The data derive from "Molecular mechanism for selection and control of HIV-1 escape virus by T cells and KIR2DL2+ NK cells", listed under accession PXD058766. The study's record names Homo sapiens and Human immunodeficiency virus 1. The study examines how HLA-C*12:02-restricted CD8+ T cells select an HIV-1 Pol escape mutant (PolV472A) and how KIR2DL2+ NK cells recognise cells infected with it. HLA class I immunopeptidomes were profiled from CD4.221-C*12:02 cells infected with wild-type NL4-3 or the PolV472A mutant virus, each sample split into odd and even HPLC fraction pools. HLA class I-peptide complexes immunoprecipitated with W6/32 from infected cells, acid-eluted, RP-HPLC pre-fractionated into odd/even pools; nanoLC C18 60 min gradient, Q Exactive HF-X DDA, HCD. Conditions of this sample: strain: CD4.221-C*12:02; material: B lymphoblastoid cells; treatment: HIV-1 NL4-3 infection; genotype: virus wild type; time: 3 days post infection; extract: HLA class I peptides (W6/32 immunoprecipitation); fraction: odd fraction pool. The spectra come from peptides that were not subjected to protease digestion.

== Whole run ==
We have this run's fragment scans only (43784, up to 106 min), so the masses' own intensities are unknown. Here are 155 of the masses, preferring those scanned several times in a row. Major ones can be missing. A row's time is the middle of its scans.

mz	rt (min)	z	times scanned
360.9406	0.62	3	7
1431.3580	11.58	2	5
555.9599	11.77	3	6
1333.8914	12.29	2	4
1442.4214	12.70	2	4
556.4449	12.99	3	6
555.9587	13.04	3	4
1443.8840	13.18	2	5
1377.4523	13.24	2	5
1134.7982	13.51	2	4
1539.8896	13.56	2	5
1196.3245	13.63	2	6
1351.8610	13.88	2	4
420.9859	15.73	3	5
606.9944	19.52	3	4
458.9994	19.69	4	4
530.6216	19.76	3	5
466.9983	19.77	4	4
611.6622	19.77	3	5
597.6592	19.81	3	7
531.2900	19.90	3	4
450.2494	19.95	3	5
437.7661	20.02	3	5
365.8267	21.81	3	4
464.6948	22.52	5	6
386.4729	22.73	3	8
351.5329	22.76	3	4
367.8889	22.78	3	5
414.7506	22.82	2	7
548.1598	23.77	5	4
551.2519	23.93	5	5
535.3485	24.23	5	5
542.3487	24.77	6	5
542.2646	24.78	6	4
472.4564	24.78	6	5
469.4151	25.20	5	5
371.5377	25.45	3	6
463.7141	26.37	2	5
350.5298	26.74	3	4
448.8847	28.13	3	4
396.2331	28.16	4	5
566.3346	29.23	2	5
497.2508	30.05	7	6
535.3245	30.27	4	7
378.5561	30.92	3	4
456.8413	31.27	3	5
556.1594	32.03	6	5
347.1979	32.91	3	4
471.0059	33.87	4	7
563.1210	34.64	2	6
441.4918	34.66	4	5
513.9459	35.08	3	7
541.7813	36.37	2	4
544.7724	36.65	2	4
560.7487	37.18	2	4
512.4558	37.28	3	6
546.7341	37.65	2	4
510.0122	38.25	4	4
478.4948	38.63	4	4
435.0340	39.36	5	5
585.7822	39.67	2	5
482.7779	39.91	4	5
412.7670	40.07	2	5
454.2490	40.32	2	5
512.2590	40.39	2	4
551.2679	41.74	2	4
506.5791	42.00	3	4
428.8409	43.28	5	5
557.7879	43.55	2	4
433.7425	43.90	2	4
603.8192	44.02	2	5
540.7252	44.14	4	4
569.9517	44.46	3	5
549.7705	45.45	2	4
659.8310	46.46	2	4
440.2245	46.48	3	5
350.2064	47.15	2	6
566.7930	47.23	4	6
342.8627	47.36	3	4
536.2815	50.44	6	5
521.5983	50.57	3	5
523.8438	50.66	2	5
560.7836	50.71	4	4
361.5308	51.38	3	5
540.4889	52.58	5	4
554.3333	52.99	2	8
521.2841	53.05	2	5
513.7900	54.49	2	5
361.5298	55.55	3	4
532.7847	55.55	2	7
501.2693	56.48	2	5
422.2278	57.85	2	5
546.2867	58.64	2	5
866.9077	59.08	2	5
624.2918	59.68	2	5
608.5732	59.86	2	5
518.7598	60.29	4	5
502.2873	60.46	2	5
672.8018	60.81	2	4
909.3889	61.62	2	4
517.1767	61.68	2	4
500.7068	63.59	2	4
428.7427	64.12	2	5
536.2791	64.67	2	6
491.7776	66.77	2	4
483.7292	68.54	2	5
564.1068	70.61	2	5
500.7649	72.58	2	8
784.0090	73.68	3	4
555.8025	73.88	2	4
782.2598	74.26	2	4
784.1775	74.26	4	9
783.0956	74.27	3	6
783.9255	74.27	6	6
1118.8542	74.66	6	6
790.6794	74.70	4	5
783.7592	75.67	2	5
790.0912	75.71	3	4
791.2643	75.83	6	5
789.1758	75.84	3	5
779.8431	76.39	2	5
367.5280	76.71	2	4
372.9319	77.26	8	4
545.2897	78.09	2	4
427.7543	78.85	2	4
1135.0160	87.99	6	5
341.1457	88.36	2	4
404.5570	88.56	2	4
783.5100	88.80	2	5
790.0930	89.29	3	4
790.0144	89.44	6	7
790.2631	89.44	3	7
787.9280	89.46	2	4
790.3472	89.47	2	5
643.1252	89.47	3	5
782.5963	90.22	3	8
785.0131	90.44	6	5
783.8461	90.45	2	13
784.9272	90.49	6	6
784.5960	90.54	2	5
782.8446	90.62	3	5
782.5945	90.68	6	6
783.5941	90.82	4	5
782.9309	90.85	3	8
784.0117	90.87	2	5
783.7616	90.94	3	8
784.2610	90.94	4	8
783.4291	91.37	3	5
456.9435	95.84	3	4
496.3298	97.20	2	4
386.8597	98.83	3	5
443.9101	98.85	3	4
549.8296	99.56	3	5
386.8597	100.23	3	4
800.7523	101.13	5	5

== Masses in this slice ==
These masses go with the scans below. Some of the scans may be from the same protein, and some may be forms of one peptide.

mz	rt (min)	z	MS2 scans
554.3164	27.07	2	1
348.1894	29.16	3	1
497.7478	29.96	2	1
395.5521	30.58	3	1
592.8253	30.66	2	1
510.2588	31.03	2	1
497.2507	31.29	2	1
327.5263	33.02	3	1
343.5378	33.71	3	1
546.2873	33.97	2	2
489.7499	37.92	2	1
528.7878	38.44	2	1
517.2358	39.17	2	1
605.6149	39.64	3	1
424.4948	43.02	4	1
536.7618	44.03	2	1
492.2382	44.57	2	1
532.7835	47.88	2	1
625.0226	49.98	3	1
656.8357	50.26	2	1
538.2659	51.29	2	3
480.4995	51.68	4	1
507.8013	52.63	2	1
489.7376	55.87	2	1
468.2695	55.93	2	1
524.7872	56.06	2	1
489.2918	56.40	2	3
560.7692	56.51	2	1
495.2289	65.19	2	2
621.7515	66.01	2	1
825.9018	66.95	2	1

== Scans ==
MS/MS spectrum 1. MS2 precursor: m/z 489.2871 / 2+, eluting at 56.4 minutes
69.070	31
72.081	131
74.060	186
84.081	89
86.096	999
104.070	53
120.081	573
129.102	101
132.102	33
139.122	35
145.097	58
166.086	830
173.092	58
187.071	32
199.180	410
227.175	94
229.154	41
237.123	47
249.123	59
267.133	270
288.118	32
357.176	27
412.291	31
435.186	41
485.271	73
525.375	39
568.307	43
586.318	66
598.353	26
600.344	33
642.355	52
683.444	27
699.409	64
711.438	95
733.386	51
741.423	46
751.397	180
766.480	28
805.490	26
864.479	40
Annotated peaks: y1 +F (166.086), y2 +T (267.133), y7 (751.397), y8 +L (864.479), b2 +IL (227.175), b4 +KG (412.291), b5 +I (525.375), b7 +GE (711.438), y2-H2O (249.123), y4-H2O (435.186), y7-H2O (733.386), a2 (199.180), a7 (683.444), GE internal (187.071), GET internal (288.118), GIGE internal (357.176), imm. T (74.060), imm. K-NH3 (84.081), imm. L/I (86.096), imm. F (120.081)
Assignment: ILKGIGETF
Match probability: 0.99

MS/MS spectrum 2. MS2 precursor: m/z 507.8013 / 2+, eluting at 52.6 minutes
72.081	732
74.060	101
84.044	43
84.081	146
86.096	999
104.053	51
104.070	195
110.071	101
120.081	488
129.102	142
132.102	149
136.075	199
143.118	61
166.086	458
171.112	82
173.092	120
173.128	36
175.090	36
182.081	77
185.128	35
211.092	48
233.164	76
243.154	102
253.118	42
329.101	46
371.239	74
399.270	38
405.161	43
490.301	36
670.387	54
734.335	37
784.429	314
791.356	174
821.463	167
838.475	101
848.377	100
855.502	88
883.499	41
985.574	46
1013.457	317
Annotated peaks: y1 +L (132.102), b6 (670.387), b7 +N (784.429), b8 +V (883.499), a2 (173.128), a8 (855.502), imm. V (72.081), imm. T (74.060), imm. E-H2O (84.044), imm. L/I (86.096)
Assignment: VTRALENVL
Match probability: 0.90

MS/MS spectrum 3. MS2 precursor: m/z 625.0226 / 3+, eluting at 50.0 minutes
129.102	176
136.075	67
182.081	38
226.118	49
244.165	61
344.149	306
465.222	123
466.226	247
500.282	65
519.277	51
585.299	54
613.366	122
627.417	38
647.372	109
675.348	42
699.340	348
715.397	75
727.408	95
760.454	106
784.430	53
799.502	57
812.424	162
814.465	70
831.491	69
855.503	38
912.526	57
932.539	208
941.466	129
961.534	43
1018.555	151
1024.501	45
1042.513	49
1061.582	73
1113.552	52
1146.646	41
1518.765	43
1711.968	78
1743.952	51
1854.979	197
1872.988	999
Annotated peaks: y2 +PK (244.165), y6 (715.397), y7 +V (814.465), y8 +F (961.534), y9 +G (1018.555), y10 +K (1146.646), b4 (500.282), b5 +I (613.366), b6 +N (727.408), b7 +K (855.503), b8 +G (912.526), y1-H2O (129.102)
Assignment: RETLINKGFVEIQTPK
Match probability: 0.99

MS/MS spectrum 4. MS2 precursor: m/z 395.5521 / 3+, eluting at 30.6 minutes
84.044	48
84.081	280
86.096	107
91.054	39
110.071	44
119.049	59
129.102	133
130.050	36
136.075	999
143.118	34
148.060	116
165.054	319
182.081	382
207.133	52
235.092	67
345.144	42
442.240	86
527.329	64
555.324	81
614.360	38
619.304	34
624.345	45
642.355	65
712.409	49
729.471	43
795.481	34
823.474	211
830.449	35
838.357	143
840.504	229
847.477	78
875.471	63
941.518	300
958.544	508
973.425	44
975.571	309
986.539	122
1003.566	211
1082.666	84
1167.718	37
Annotated peaks: y1 +Y (182.081), y2 +Y (345.144), b7 (840.504), b8 +Y (1003.566), b7-NH3 (823.474), b8-NH3 (986.539), a8 (975.571), imm. Q-NH3 (84.044), imm. K-NH3 (84.081), imm. L/I (86.096), imm. Y (136.075)
Assignment: KAKDRIQYY
Match probability: 0.90

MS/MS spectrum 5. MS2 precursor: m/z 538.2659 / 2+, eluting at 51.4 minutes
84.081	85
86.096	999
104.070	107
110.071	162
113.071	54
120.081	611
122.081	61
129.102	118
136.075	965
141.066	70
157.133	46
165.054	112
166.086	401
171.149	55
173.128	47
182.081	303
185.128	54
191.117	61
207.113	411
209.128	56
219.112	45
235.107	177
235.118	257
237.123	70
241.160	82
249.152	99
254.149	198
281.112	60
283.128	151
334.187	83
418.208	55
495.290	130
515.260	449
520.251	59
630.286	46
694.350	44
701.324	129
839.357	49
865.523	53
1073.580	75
Annotated peaks: nothing assigned
Assignment: unknown

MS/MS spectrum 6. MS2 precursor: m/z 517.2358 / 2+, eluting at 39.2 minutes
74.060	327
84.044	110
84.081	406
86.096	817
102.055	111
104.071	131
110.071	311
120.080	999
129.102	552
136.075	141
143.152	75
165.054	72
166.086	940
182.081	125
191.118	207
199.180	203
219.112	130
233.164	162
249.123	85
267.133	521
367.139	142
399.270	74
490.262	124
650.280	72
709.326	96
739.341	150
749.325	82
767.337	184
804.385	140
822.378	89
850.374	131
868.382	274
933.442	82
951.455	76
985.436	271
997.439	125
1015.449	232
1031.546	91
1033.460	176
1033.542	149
Annotated peaks: y1 +F (166.086), y2 +T (267.133), b2 +FA (219.112), b7 (767.337), b8 +T (868.382), y2-H2O (249.123), b7-H2O (749.325), b8-CH4SO (804.385), b8-H2O (850.374), a2 (191.118), a7 (739.341), parent (1033.460), imm. T (74.060), imm. E-H2O (84.044), imm. K-NH3 (84.081), imm. E (102.055), imm. F (120.080)
Assignment: FAKGM(ox)SETF
Match probability: 0.90

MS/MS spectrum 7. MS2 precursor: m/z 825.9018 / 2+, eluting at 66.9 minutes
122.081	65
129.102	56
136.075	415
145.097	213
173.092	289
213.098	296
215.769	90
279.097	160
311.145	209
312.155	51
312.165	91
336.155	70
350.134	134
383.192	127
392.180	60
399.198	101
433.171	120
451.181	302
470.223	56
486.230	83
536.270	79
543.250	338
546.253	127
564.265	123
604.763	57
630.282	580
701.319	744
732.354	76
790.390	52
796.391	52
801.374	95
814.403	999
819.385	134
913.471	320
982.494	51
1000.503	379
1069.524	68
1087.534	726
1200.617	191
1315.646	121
Annotated peaks: y2 +GH (213.098), y3 +V (312.165), y4 +S (399.198), y5 +S (486.230), y6 +G (543.250), y7 +S (630.282), y8 +A (701.319), y9 +I (814.403), y10 +V (913.471), y11 +S (1000.503), y12 +S (1087.534), y13 +L (1200.617), y14 +D (1315.646), b2 +TA (173.092), b3 +Y (336.155), b4 +D (451.181), b5 +L (564.265), y9-H2O (796.391), y11-H2O (982.494), y12-H2O (1069.524), b4-H2O (433.171), b5-H2O (546.253), b8-H2O (819.385), a2 (145.097), a5 (536.270), YD internal (279.097), AYD internal (350.134), YDL internal (392.180), imm. Y (136.075)
Assignment: TAYDLSSVIASGSSVGH
Match probability: 0.99

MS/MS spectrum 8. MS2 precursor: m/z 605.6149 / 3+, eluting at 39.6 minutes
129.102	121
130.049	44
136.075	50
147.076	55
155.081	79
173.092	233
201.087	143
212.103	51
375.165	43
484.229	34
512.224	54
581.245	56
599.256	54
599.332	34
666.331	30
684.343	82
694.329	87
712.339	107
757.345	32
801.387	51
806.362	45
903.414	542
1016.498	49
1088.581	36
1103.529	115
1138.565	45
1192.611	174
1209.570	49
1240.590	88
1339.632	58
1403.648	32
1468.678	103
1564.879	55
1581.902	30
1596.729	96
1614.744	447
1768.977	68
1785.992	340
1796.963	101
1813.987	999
Annotated peaks: y1 +Q (147.076), y7 (806.362), y8 +P (903.414), y9 +L (1016.498), y10 +S (1103.529), y11 +H (1240.590), y12 +Y (1403.648), y14 +PN (1614.744), b2 +AE (201.087), y1-NH3 (130.049), y14-H2O (1596.729), a2 (173.092), PNY internal (375.165), PNYH internal (512.224), PNYHS internal (599.256), PNYHSL internal (712.339), imm. Y (136.075)
Assignment: AEPNYHSLPSARTDEQ
Match probability: 0.99

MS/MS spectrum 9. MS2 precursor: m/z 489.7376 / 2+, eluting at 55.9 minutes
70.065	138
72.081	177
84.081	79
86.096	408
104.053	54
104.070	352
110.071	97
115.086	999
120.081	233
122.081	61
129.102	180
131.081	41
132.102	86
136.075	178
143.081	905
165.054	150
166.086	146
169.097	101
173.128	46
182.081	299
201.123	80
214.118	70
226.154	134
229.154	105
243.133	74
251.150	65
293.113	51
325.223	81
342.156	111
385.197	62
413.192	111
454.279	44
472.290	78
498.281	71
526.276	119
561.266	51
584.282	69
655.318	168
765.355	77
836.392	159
Annotated peaks: y1 +Y (182.081), y4 +HLE (561.266), y6 +GF (765.355), y7 +A (836.392), b2 +AA (143.081), b3 +A (214.118), y2-H2O (293.113), a2 (115.086), LE internal (243.133), HL internal (251.150), GFH internal (342.156), AGFH internal (413.192), imm. L/I (86.096), imm. H (110.071), imm. F (120.081), imm. Y (136.075)
Assignment: AAAGFHLEY
Match probability: 0.98

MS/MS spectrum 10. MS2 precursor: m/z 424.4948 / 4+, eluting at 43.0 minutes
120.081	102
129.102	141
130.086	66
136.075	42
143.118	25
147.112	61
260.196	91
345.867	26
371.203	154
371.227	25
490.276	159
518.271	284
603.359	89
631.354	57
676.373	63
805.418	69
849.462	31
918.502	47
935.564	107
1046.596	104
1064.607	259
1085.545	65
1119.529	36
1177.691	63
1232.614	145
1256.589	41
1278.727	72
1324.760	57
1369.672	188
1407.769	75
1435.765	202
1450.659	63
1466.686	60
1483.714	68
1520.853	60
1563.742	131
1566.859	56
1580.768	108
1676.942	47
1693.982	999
Annotated peaks: y1 +K (147.112), y2 +L (260.196), y7 (935.564), y8 +E (1064.607), y9 +I (1177.691), y10 +F (1324.760), b3 +VRD (371.203), b4 +F (518.271), b5 +I (631.354), b11 (1435.765), y1-H2O (129.102), y1-NH3 (130.086), y3-H2O (371.227), y8-H2O (1046.596), b2-NH3^2+ (120.081), a4 (490.276), a5 (603.359), a11 (1407.769), imm. Y (136.075)
Assignment: VRDFIEKRYVELK
Match probability: 0.99

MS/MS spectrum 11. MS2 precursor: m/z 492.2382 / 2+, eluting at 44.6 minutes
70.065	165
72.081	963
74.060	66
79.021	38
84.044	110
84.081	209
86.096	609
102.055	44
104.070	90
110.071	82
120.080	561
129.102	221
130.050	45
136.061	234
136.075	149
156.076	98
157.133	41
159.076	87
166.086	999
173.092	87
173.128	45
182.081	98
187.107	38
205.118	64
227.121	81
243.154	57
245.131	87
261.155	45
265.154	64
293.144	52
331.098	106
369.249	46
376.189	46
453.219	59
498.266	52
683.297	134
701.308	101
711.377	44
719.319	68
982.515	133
Annotated peaks: y1 +F (166.086), y2 +V (265.154), b7 (719.319), b7-H2O (701.308), a2 (159.076), imm. V (72.081), imm. T (74.060), imm. E-H2O (84.044), imm. K-NH3 (84.081), imm. E (102.055), imm. F (120.080)
Assignment: DAKESSTVF
Match probability: 0.90

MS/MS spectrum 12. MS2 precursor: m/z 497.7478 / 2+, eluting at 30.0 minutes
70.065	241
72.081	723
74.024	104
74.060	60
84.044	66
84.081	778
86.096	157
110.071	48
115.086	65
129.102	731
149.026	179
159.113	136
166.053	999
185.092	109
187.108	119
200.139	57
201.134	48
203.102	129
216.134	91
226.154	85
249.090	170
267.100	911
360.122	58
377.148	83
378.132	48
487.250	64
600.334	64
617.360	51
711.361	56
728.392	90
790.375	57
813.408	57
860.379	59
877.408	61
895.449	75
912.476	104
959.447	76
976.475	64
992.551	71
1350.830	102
Annotated peaks: y1 +M(ox) (166.053), y2 +T (267.100), b2 +VS (187.108), b5 +KGD (487.250), b6 +L (600.334), b7 +Q (728.392), y2-CH4SO (203.102), y2-H2O (249.090), y3-H2O (377.148), y3-NH3 (378.132), y7-H2O (790.375), y8-H2O (877.408), b7-NH3 (711.361), a2 (159.113), SK internal (216.134), imm. V (72.081), imm. T (74.060), imm. Q-NH3 (84.044), imm. K-NH3 (84.081), imm. L/I (86.096)
Assignment: VSKGDLQTM(ox)
Match probability: 0.99

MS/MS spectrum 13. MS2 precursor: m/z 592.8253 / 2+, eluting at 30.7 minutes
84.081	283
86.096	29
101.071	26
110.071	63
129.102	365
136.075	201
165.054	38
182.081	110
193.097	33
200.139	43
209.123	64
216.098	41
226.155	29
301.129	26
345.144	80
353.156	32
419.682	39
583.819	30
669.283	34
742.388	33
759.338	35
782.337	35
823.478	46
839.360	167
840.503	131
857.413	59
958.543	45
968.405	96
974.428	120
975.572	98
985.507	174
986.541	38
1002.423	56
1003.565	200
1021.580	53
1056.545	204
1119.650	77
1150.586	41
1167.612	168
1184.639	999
The same neutral mass as scan 4, at another charge and at about the same time. Shared peaks include scan 4's b7, b8, y1 and y2.
Annotated peaks: y1 +Y (182.081), y2 +Y (345.144), y5 +RIQ (742.388), y6 +D (857.413), y7 +K (985.507), y8 +A (1056.545), b2 +KA (200.139), b7 (840.503), b8 +Y (1003.565), b7-NH3 (823.478), b8-NH3 (986.541), a8 (975.572), parent-H2O^2+ (583.819), parent (1184.639), imm. K-NH3 (84.081), imm. L/I (86.096), imm. Q (101.071), imm. Y (136.075)
Assignment: KAKDRIQYY
Match probability: 0.99

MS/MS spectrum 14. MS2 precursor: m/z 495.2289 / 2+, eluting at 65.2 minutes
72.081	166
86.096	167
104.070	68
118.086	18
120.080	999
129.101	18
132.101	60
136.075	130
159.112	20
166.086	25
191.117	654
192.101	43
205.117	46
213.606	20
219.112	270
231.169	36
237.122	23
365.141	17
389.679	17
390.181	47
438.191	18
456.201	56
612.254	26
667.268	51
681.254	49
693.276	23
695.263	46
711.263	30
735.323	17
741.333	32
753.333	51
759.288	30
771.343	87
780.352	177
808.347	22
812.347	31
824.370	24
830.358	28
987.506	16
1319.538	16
Annotated peaks: y1 +V (118.086), y2 +S (205.117), y7 (771.343), b2 +FA (219.112), y7-H2O (753.333), y8-H2O (824.370), a2 (191.117), imm. V (72.081), imm. F (120.080)
Assignment: FASPNMHSV
Match probability: 0.50

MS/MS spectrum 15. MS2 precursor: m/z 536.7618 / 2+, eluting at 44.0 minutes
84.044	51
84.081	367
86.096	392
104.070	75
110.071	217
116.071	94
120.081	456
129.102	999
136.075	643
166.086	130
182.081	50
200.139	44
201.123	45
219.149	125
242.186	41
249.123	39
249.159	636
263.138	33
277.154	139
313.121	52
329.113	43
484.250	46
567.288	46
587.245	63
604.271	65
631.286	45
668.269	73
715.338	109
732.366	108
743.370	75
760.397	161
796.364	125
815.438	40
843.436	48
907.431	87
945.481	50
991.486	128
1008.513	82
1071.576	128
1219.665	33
Annotated peaks: y1 +F (166.086), y2 +M(ox) (313.121), y6 (668.269), y7 +K (796.364), b2 +YL (277.154), b7 (760.397), b8 +M(ox) (907.431), y2-CH4SO (249.123), y6-CH4SO (604.271), y7-CH4SO (732.366), b7-NH3 (743.370), b8-CH4SO (843.436), a2 (249.159), LK internal (242.186), imm. K-NH3 (84.081), imm. L/I (86.096), imm. F (120.081), imm. Y (136.075)
Assignment: YLKPSGNM(ox)F
Match probability: 0.98

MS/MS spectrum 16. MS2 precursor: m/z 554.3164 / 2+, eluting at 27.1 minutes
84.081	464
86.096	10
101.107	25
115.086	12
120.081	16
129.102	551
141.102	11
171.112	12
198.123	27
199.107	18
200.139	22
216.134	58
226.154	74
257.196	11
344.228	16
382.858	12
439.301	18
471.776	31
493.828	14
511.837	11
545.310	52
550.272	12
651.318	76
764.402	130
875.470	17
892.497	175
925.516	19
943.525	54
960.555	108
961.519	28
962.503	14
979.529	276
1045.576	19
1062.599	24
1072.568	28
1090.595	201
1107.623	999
Annotated peaks: y4 (550.272), y5 +T (651.318), y6 +L (764.402), y7 +K (892.497), y8 +S (979.529), b2 +KS (216.134), b3 +K (344.228), b8^2+ (471.776), y7-NH3 (875.470), y8-H2O (961.519), y8-NH3 (962.503), b2-H2O (198.123), b2-NH3 (199.107), b4-H2O (439.301), b8-NH3 (925.516), a1 (101.107), parent-H2O^2+ (545.310), parent (1107.623), imm. K-NH3 (84.081), imm. L/I (86.096), imm. F (120.081)
Assignment: KSKLTRNNF
Match probability: 0.99

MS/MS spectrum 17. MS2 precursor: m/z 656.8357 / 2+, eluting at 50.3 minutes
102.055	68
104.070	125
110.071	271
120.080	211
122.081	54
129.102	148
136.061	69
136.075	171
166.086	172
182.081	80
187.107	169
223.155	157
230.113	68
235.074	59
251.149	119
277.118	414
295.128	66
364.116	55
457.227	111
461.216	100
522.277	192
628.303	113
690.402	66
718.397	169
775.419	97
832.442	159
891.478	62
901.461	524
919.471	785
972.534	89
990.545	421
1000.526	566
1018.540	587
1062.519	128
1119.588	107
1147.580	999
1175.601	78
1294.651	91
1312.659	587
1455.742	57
Annotated peaks: y1 +F (166.086), y2 +E (295.128), y10 (1062.519), y11 +I (1175.601), b2 +HI (251.149), b4 +RD (522.277), b6 +PV (718.397), b7 +G (775.419), b8 +G (832.442), b9 +S (919.471), b10 +V (1018.540), b11 +E (1147.580), y2-H2O (277.118), b9-H2O (901.461), b10-H2O (1000.526), a2 (223.155), a6 (690.402), a9 (891.478), a10 (990.545), a11 (1119.588), parent (1312.659), SV internal (187.107), imm. E (102.055), imm. H (110.071), imm. F (120.080)
Assignment: HIRDPVGGSVEF
Match probability: 0.99

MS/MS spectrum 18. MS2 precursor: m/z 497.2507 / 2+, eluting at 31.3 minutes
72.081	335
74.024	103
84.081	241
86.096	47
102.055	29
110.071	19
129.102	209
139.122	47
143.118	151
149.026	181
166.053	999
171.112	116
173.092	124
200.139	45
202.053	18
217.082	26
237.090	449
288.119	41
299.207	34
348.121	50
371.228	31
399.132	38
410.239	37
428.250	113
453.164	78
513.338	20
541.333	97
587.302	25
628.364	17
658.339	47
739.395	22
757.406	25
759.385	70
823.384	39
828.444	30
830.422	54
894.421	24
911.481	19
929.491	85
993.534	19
Annotated peaks: y1 +M(ox) (166.053), y2 +A (237.090), y4 +SE (453.164), y7 +KEI (823.384), y8 +A (894.421), b2 +VA (171.112), b3 +K (299.207), b4 +E (428.250), b5 +I (541.333), b6 +S (628.364), b7 +E (757.406), b8 +A (828.444), y2-CH4SO (173.092), y3-H2O (348.121), y7-CH4SO (759.385), y8-CH4SO (830.422), b4-H2O (410.239), b7-H2O (739.395), a2 (143.118), a5 (513.338), AK internal (200.139), SE internal (217.082), SEA internal (288.119), KEI internal (371.228), imm. V (72.081), imm. K-NH3 (84.081), imm. L/I (86.096), imm. E (102.055)
Assignment: VAKEISEAM(ox)
Match probability: 0.99

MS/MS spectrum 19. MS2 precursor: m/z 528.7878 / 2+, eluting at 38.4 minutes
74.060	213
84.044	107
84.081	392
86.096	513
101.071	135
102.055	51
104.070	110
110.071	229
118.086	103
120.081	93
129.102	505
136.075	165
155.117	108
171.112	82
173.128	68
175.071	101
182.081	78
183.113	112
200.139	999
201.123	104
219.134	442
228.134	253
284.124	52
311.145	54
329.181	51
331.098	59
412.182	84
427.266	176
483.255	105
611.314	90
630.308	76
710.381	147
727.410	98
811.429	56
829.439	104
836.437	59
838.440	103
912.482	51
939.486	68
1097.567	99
Annotated peaks: y1 +V (118.086), y2 +T (219.134), y6 (630.308), y8 +KA (829.439), b2 +NI (228.134), b4 +KA (427.266), b7 +PGE (710.381), b8 +Q (838.440), b9 +T (939.486), y2-H2O (201.123), y3-H2O (329.181), y8-H2O (811.429), a2 (200.139), PGE internal (284.124), PGEQ internal (412.182), imm. T (74.060), imm. E-H2O (84.044), imm. K-NH3 (84.081), imm. L/I (86.096), imm. Q (101.071), imm. E (102.055)
Assignment: NIKAPGEQTV
Match probability: 0.99

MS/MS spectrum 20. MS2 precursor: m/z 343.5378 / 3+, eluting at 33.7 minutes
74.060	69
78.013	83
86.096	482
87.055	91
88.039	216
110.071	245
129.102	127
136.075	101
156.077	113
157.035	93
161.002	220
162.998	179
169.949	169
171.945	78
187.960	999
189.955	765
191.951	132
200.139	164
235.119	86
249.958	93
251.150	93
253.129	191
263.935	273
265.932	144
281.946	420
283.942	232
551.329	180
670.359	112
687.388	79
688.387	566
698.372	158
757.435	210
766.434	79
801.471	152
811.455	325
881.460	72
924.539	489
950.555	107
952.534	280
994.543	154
Annotated peaks: y1 +H (156.077), y2 +P (253.129), y5 +GLK (551.329), y6 +H (688.387), y7 +I (801.471), y2-H2O (235.119), a1 (87.055), a2 (200.139), imm. L/I (86.096), imm. H (110.071)
Assignment: NLIHGLKPH
Match probability: 0.99

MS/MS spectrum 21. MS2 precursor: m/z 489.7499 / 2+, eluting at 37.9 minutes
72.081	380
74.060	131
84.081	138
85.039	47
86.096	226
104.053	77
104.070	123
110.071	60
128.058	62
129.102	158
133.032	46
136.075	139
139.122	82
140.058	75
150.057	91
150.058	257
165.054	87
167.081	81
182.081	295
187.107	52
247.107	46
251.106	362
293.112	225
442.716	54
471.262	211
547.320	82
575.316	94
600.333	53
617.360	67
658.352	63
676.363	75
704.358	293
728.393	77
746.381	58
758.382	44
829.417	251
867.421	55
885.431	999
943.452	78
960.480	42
Relative to scan 12, this peptide measures about 16.00 Da lighter. The peaks in common include scan 12's b2, b6 and b7. Moved by the same mass: scan 12's y1 to 150.058, y2 to 251.106.
Annotated peaks: y1 +M (150.058), y2 +T (251.106), b2 +VS (187.107), b6 (600.333), b7 +Q (728.393), imm. V (72.081), imm. T (74.060), imm. K-NH3 (84.081), imm. L/I (86.096), imm. M (104.053)
Assignment: VSKGDLQTM
Match probability: 0.98

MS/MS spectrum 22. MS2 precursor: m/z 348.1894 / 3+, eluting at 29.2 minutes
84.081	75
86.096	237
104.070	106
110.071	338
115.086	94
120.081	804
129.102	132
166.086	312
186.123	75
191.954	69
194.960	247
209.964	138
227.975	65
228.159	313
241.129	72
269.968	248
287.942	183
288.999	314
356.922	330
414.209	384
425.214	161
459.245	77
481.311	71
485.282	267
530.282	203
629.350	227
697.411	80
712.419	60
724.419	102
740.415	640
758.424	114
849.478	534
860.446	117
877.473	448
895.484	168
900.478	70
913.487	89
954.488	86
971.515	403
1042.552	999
Annotated peaks: y1 +F (166.086), y3 +RH (459.245), y4 +A (530.282), y5 +V (629.350), y7 +RD (900.478), y8 +A (971.515), b4 (414.209), b7 +VAR (740.415), b8 +H (877.473), y8-NH3 (954.488), b8-NH3 (860.446), a2 (115.086), a7 (712.419), a8 (849.478), parent (1042.552), imm. H (110.071), imm. F (120.081)
Assignment: AARDVARHF
Match probability: 0.99

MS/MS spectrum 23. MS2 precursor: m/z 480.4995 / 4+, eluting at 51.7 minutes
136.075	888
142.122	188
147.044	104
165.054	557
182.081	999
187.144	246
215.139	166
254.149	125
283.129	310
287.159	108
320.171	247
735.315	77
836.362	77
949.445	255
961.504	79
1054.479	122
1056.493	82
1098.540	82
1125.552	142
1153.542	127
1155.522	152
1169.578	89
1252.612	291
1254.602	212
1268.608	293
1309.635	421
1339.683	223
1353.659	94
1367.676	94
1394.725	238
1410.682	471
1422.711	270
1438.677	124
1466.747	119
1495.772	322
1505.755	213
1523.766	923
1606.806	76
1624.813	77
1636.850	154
Annotated peaks: nothing assigned
Assignment: no reliable match

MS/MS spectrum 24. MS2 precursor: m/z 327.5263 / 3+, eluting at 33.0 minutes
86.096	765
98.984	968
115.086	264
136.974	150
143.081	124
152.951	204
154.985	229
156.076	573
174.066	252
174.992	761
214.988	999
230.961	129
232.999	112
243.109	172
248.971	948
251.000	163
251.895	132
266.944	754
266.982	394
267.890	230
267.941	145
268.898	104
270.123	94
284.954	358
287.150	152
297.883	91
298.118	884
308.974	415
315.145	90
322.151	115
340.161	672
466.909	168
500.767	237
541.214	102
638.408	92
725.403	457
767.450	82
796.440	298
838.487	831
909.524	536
Annotated peaks: y5 (638.408), y6 +E (767.450), y7 +A (838.487), y8 +A (909.524), b2 +AA (143.081), a2 (115.086), imm. L/I (86.096)
Assignment: AAAERPPRL
Match probability: 0.95

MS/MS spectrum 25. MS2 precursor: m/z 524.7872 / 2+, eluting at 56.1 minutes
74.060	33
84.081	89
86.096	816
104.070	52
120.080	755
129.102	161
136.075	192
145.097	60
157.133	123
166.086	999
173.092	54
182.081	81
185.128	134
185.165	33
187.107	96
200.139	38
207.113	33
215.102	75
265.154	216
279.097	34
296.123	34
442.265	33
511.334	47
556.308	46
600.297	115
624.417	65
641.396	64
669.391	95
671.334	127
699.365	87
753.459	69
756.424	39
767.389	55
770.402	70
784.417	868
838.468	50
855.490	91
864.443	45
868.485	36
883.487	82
Annotated peaks: y1 +F (166.086), y2 +V (265.154), y7 (864.443), b2 +IA (185.128), b4 +KE (442.265), b5 +N (556.308), b6 +L (669.391), b7 +D (784.417), b8 +V (883.487), b7-NH3 (767.389), a2 (157.133), a6 (641.396), a7 (756.424), a8 (855.490), DV-CO internal (187.107), AK internal (200.139), DV internal (215.102), imm. K-NH3 (84.081), imm. L/I (86.096), imm. F (120.080)
Assignment: IAKENLDVF
Match probability: 0.99

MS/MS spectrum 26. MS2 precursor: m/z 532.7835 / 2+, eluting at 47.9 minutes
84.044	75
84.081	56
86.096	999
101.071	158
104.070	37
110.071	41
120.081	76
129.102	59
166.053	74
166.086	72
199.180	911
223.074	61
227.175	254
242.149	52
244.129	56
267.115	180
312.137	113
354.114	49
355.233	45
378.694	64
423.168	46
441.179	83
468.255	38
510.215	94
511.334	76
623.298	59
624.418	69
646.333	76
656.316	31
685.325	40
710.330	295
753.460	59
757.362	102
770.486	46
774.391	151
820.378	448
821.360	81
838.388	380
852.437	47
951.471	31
Annotated peaks: y1 +M(ox) (166.053), y2 +G (223.074), y3 +M (354.114), y4 +R (510.215), y5 +I (623.298), y6 +S (710.330), y7 +Q (838.388), y8 +I (951.471), b2 +II (227.175), b3 +Q (355.233), y6-CH4SO (646.333), y7-CH4SO (774.391), y7-H2O (820.378), y7-NH3 (821.360), a2 (199.180), IQ internal (242.149), imm. Q-NH3 (84.044), imm. L/I (86.096), imm. Q (101.071)
Assignment: IIQSIRMGM(ox)
Match probability: 0.98

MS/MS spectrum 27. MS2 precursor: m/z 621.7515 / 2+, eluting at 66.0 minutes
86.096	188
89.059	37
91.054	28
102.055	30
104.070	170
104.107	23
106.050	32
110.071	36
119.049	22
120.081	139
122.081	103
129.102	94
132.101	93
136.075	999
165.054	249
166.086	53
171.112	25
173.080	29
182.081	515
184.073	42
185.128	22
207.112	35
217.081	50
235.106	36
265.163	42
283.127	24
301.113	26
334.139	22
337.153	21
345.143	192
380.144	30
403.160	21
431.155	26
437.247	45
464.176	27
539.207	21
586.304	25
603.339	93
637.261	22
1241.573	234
Annotated peaks: y1 +Y (182.081), y2 +Y (345.143), b2 +YA (235.106), b4 +ND (464.176), a2 (207.112), SE internal (217.081), AND internal (301.113), DFA internal (334.139), SEY internal (380.144), imm. E (102.055), imm. F (120.081), imm. Y (136.075)
Assignment: YANDFASEYY
Match probability: 0.90

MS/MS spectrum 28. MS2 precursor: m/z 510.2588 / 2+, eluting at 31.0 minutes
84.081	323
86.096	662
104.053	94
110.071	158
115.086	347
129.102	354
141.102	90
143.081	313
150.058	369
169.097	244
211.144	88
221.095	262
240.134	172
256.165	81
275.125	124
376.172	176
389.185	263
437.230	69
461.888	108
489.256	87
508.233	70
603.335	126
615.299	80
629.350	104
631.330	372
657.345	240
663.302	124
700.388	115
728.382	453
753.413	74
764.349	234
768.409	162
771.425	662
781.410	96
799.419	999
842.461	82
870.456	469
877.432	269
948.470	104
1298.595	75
Annotated peaks: y1 +M (150.058), y2 +A (221.095), y4 +PA (389.185), y6 +HH (663.302), y7 +T (764.349), y8 +L (877.432), y9 +A (948.470), b2 +AA (143.081), b3 +L (256.165), b6 +THH (631.330), b7 +P (728.382), b8 +A (799.419), b9 +A (870.456), b8-H2O (781.410), a2 (115.086), a6 (603.335), a7 (700.388), a8 (771.425), a9 (842.461), PA-CO internal (141.102), PA internal (169.097), PAA internal (240.134), HH internal (275.125), THH internal (376.172), LTHH internal (489.256), imm. L/I (86.096), imm. M (104.053), imm. H (110.071)
Assignment: AALTHHPAAM
Match probability: 0.99

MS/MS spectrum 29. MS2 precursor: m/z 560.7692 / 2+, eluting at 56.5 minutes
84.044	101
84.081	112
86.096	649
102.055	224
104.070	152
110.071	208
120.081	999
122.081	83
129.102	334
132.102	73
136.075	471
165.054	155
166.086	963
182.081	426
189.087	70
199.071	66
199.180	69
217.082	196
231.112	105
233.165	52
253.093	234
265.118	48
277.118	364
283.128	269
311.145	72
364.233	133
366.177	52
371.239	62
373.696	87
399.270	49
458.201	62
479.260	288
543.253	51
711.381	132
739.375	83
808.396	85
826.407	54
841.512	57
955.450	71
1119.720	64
Annotated peaks: y1 +F (166.086), b3 +IIH (364.233), b4 +D (479.260), b6 +PY (739.375), b7 +S (826.407), b8 +E (955.450), y2-H2O (277.118), b7-H2O (808.396), a2 (199.180), a6 (711.381), SE-CO internal (189.087), SE-H2O internal (199.071), SE internal (217.082), HD internal (253.093), IHD internal (366.177), imm. E-H2O (84.044), imm. L/I (86.096), imm. E (102.055), imm. H (110.071), imm. F (120.081), imm. Y (136.075)
Assignment: IIHDPYSEF
Match probability: 0.99

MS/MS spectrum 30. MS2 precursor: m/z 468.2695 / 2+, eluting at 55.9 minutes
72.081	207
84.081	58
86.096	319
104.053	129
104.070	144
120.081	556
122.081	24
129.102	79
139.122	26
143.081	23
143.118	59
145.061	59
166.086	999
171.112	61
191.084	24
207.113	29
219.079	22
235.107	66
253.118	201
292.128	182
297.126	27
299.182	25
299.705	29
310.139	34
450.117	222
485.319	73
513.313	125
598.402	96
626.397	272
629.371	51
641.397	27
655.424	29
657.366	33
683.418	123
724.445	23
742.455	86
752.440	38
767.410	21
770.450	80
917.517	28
Annotated peaks: y1 +F (166.086), y2 +S (253.118), y3 +G (310.139), b2 +AA (143.081), b3 +R (299.182), b5 +TI (513.313), b6 +I (626.397), b7 +G (683.418), b8 +S (770.450), y2-H2O (235.107), y3-H2O (292.128), b8-H2O (752.440), a5 (485.319), a6 (598.402), a7 (655.424), a8 (742.455), IG-CO internal (143.118), GS internal (145.061), IG internal (171.112), imm. L/I (86.096), imm. F (120.081)
Assignment: AARTIIGSF
Match probability: 0.99

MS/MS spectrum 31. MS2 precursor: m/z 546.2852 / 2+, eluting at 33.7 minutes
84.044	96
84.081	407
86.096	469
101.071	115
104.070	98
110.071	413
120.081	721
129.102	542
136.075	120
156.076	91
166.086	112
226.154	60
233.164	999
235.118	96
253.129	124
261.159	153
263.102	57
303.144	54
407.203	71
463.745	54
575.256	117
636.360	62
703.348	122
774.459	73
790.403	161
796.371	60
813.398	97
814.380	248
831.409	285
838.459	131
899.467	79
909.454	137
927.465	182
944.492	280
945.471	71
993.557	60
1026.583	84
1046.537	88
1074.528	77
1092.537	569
Annotated peaks: y1 +F (166.086), y5 (575.256), y6 +K (703.348), y7 +Q (831.409), y8 +I (944.492), b2 +FI (261.159), b8^2+ (463.745), y2-NH3 (263.102), y7-H2O (813.398), y7-NH3 (814.380), y7-H2O^2+ (407.203), y8-NH3 (927.465), b5-H2O (636.360), b8-NH3 (909.454), a2 (233.164), imm. Q-NH3 (84.044), imm. K-NH3 (84.081), imm. L/I (86.096), imm. Q (101.071), imm. H (110.071), imm. F (120.081)
Assignment: FIQKHGTNF
Match probability: 0.99

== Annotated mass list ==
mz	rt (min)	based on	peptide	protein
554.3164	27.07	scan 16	KSKLTRNNF	VDAC2
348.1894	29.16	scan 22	AARDVARHF	PLD1
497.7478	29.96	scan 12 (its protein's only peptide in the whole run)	VSKGDLQTM(ox)	SUN1 (rests on one peptide)
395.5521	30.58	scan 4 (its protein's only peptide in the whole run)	KAKDRIQYY	ZDHHC6 (rests on one peptide)
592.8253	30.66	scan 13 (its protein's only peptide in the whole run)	KAKDRIQYY	ZDHHC6 (rests on one peptide)
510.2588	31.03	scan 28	AALTHHPAAM	CREB5
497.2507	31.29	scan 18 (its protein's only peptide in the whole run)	VAKEISEAM(ox)	NSL1 (rests on one peptide)
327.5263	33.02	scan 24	AAAERPPRL	IRF2BP2
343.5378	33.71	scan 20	NLIHGLKPH	PLD1
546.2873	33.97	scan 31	FIQKHGTNF	PLD1
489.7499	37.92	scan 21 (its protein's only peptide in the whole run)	VSKGDLQTM	SUN1 (rests on one peptide)
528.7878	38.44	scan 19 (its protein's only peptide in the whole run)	NIKAPGEQTV	SUPT16H (rests on one peptide)
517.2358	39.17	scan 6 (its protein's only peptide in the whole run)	FAKGM(ox)SETF	CNPY3 (rests on one peptide)
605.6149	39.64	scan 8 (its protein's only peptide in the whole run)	AEPNYHSLPSARTDEQ	LAMTOR1 (rests on one peptide)
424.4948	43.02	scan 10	VRDFIEKRYVELK	NDUFA2
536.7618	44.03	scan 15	YLKPSGNM(ox)F	CARM1
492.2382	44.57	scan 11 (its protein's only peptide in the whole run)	DAKESSTVF	ELOB (rests on one peptide)
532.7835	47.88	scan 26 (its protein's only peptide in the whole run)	IIQSIRMGM(ox)	SERP1 (or a close relative) (rests on one peptide)
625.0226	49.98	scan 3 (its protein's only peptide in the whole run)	RETLINKGFVEIQTPK	DARS1 (rests on one peptide)
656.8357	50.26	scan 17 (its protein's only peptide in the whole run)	HIRDPVGGSVEF	RYR3 (rests on one peptide)
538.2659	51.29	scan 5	no label	-
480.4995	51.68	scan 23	no label	-
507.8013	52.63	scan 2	VTRALENVL	NDUFA2
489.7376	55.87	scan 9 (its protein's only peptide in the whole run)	AAAGFHLEY	CSMD1 (rests on one peptide)
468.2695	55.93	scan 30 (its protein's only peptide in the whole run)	AARTIIGSF	ACAT2 (rests on one peptide)
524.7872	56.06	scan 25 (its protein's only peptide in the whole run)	IAKENLDVF	CTNNAL1 (rests on one peptide)
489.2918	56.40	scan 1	ILKGIGETF	RBL1
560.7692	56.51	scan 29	IIHDPYSEF	TUBGCP2
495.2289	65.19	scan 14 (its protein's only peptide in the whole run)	FASPNMHSV (uncertain)	ZNF462, if the peptide is right (rests on one peptide)
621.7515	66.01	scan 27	YANDFASEYY	KNL1
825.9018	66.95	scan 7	TAYDLSSVIASGSSVGH	CARM1

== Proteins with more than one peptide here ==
- Scans 2 and 10: 2 peptides of NADH dehydrogenase [ubiquinone] 1 alpha subcomplex subunit 2 (NDUFA2, O43678). These scans cover residues 33-45 and 87-95 of its 99 residues.
- Scans 7 and 15: 2 peptides of Histone-arginine methyltransferase CARM1 (CARM1, Q86X55). These scans cover residues 278-286 and 516-532 of its 608 residues.
- Scans 20, 22 and 31: 3 peptides of Phospholipase D1 (PLD1, Q13393). These scans cover residues 326-334, 595-603 and 689-697 of its 1074 residues.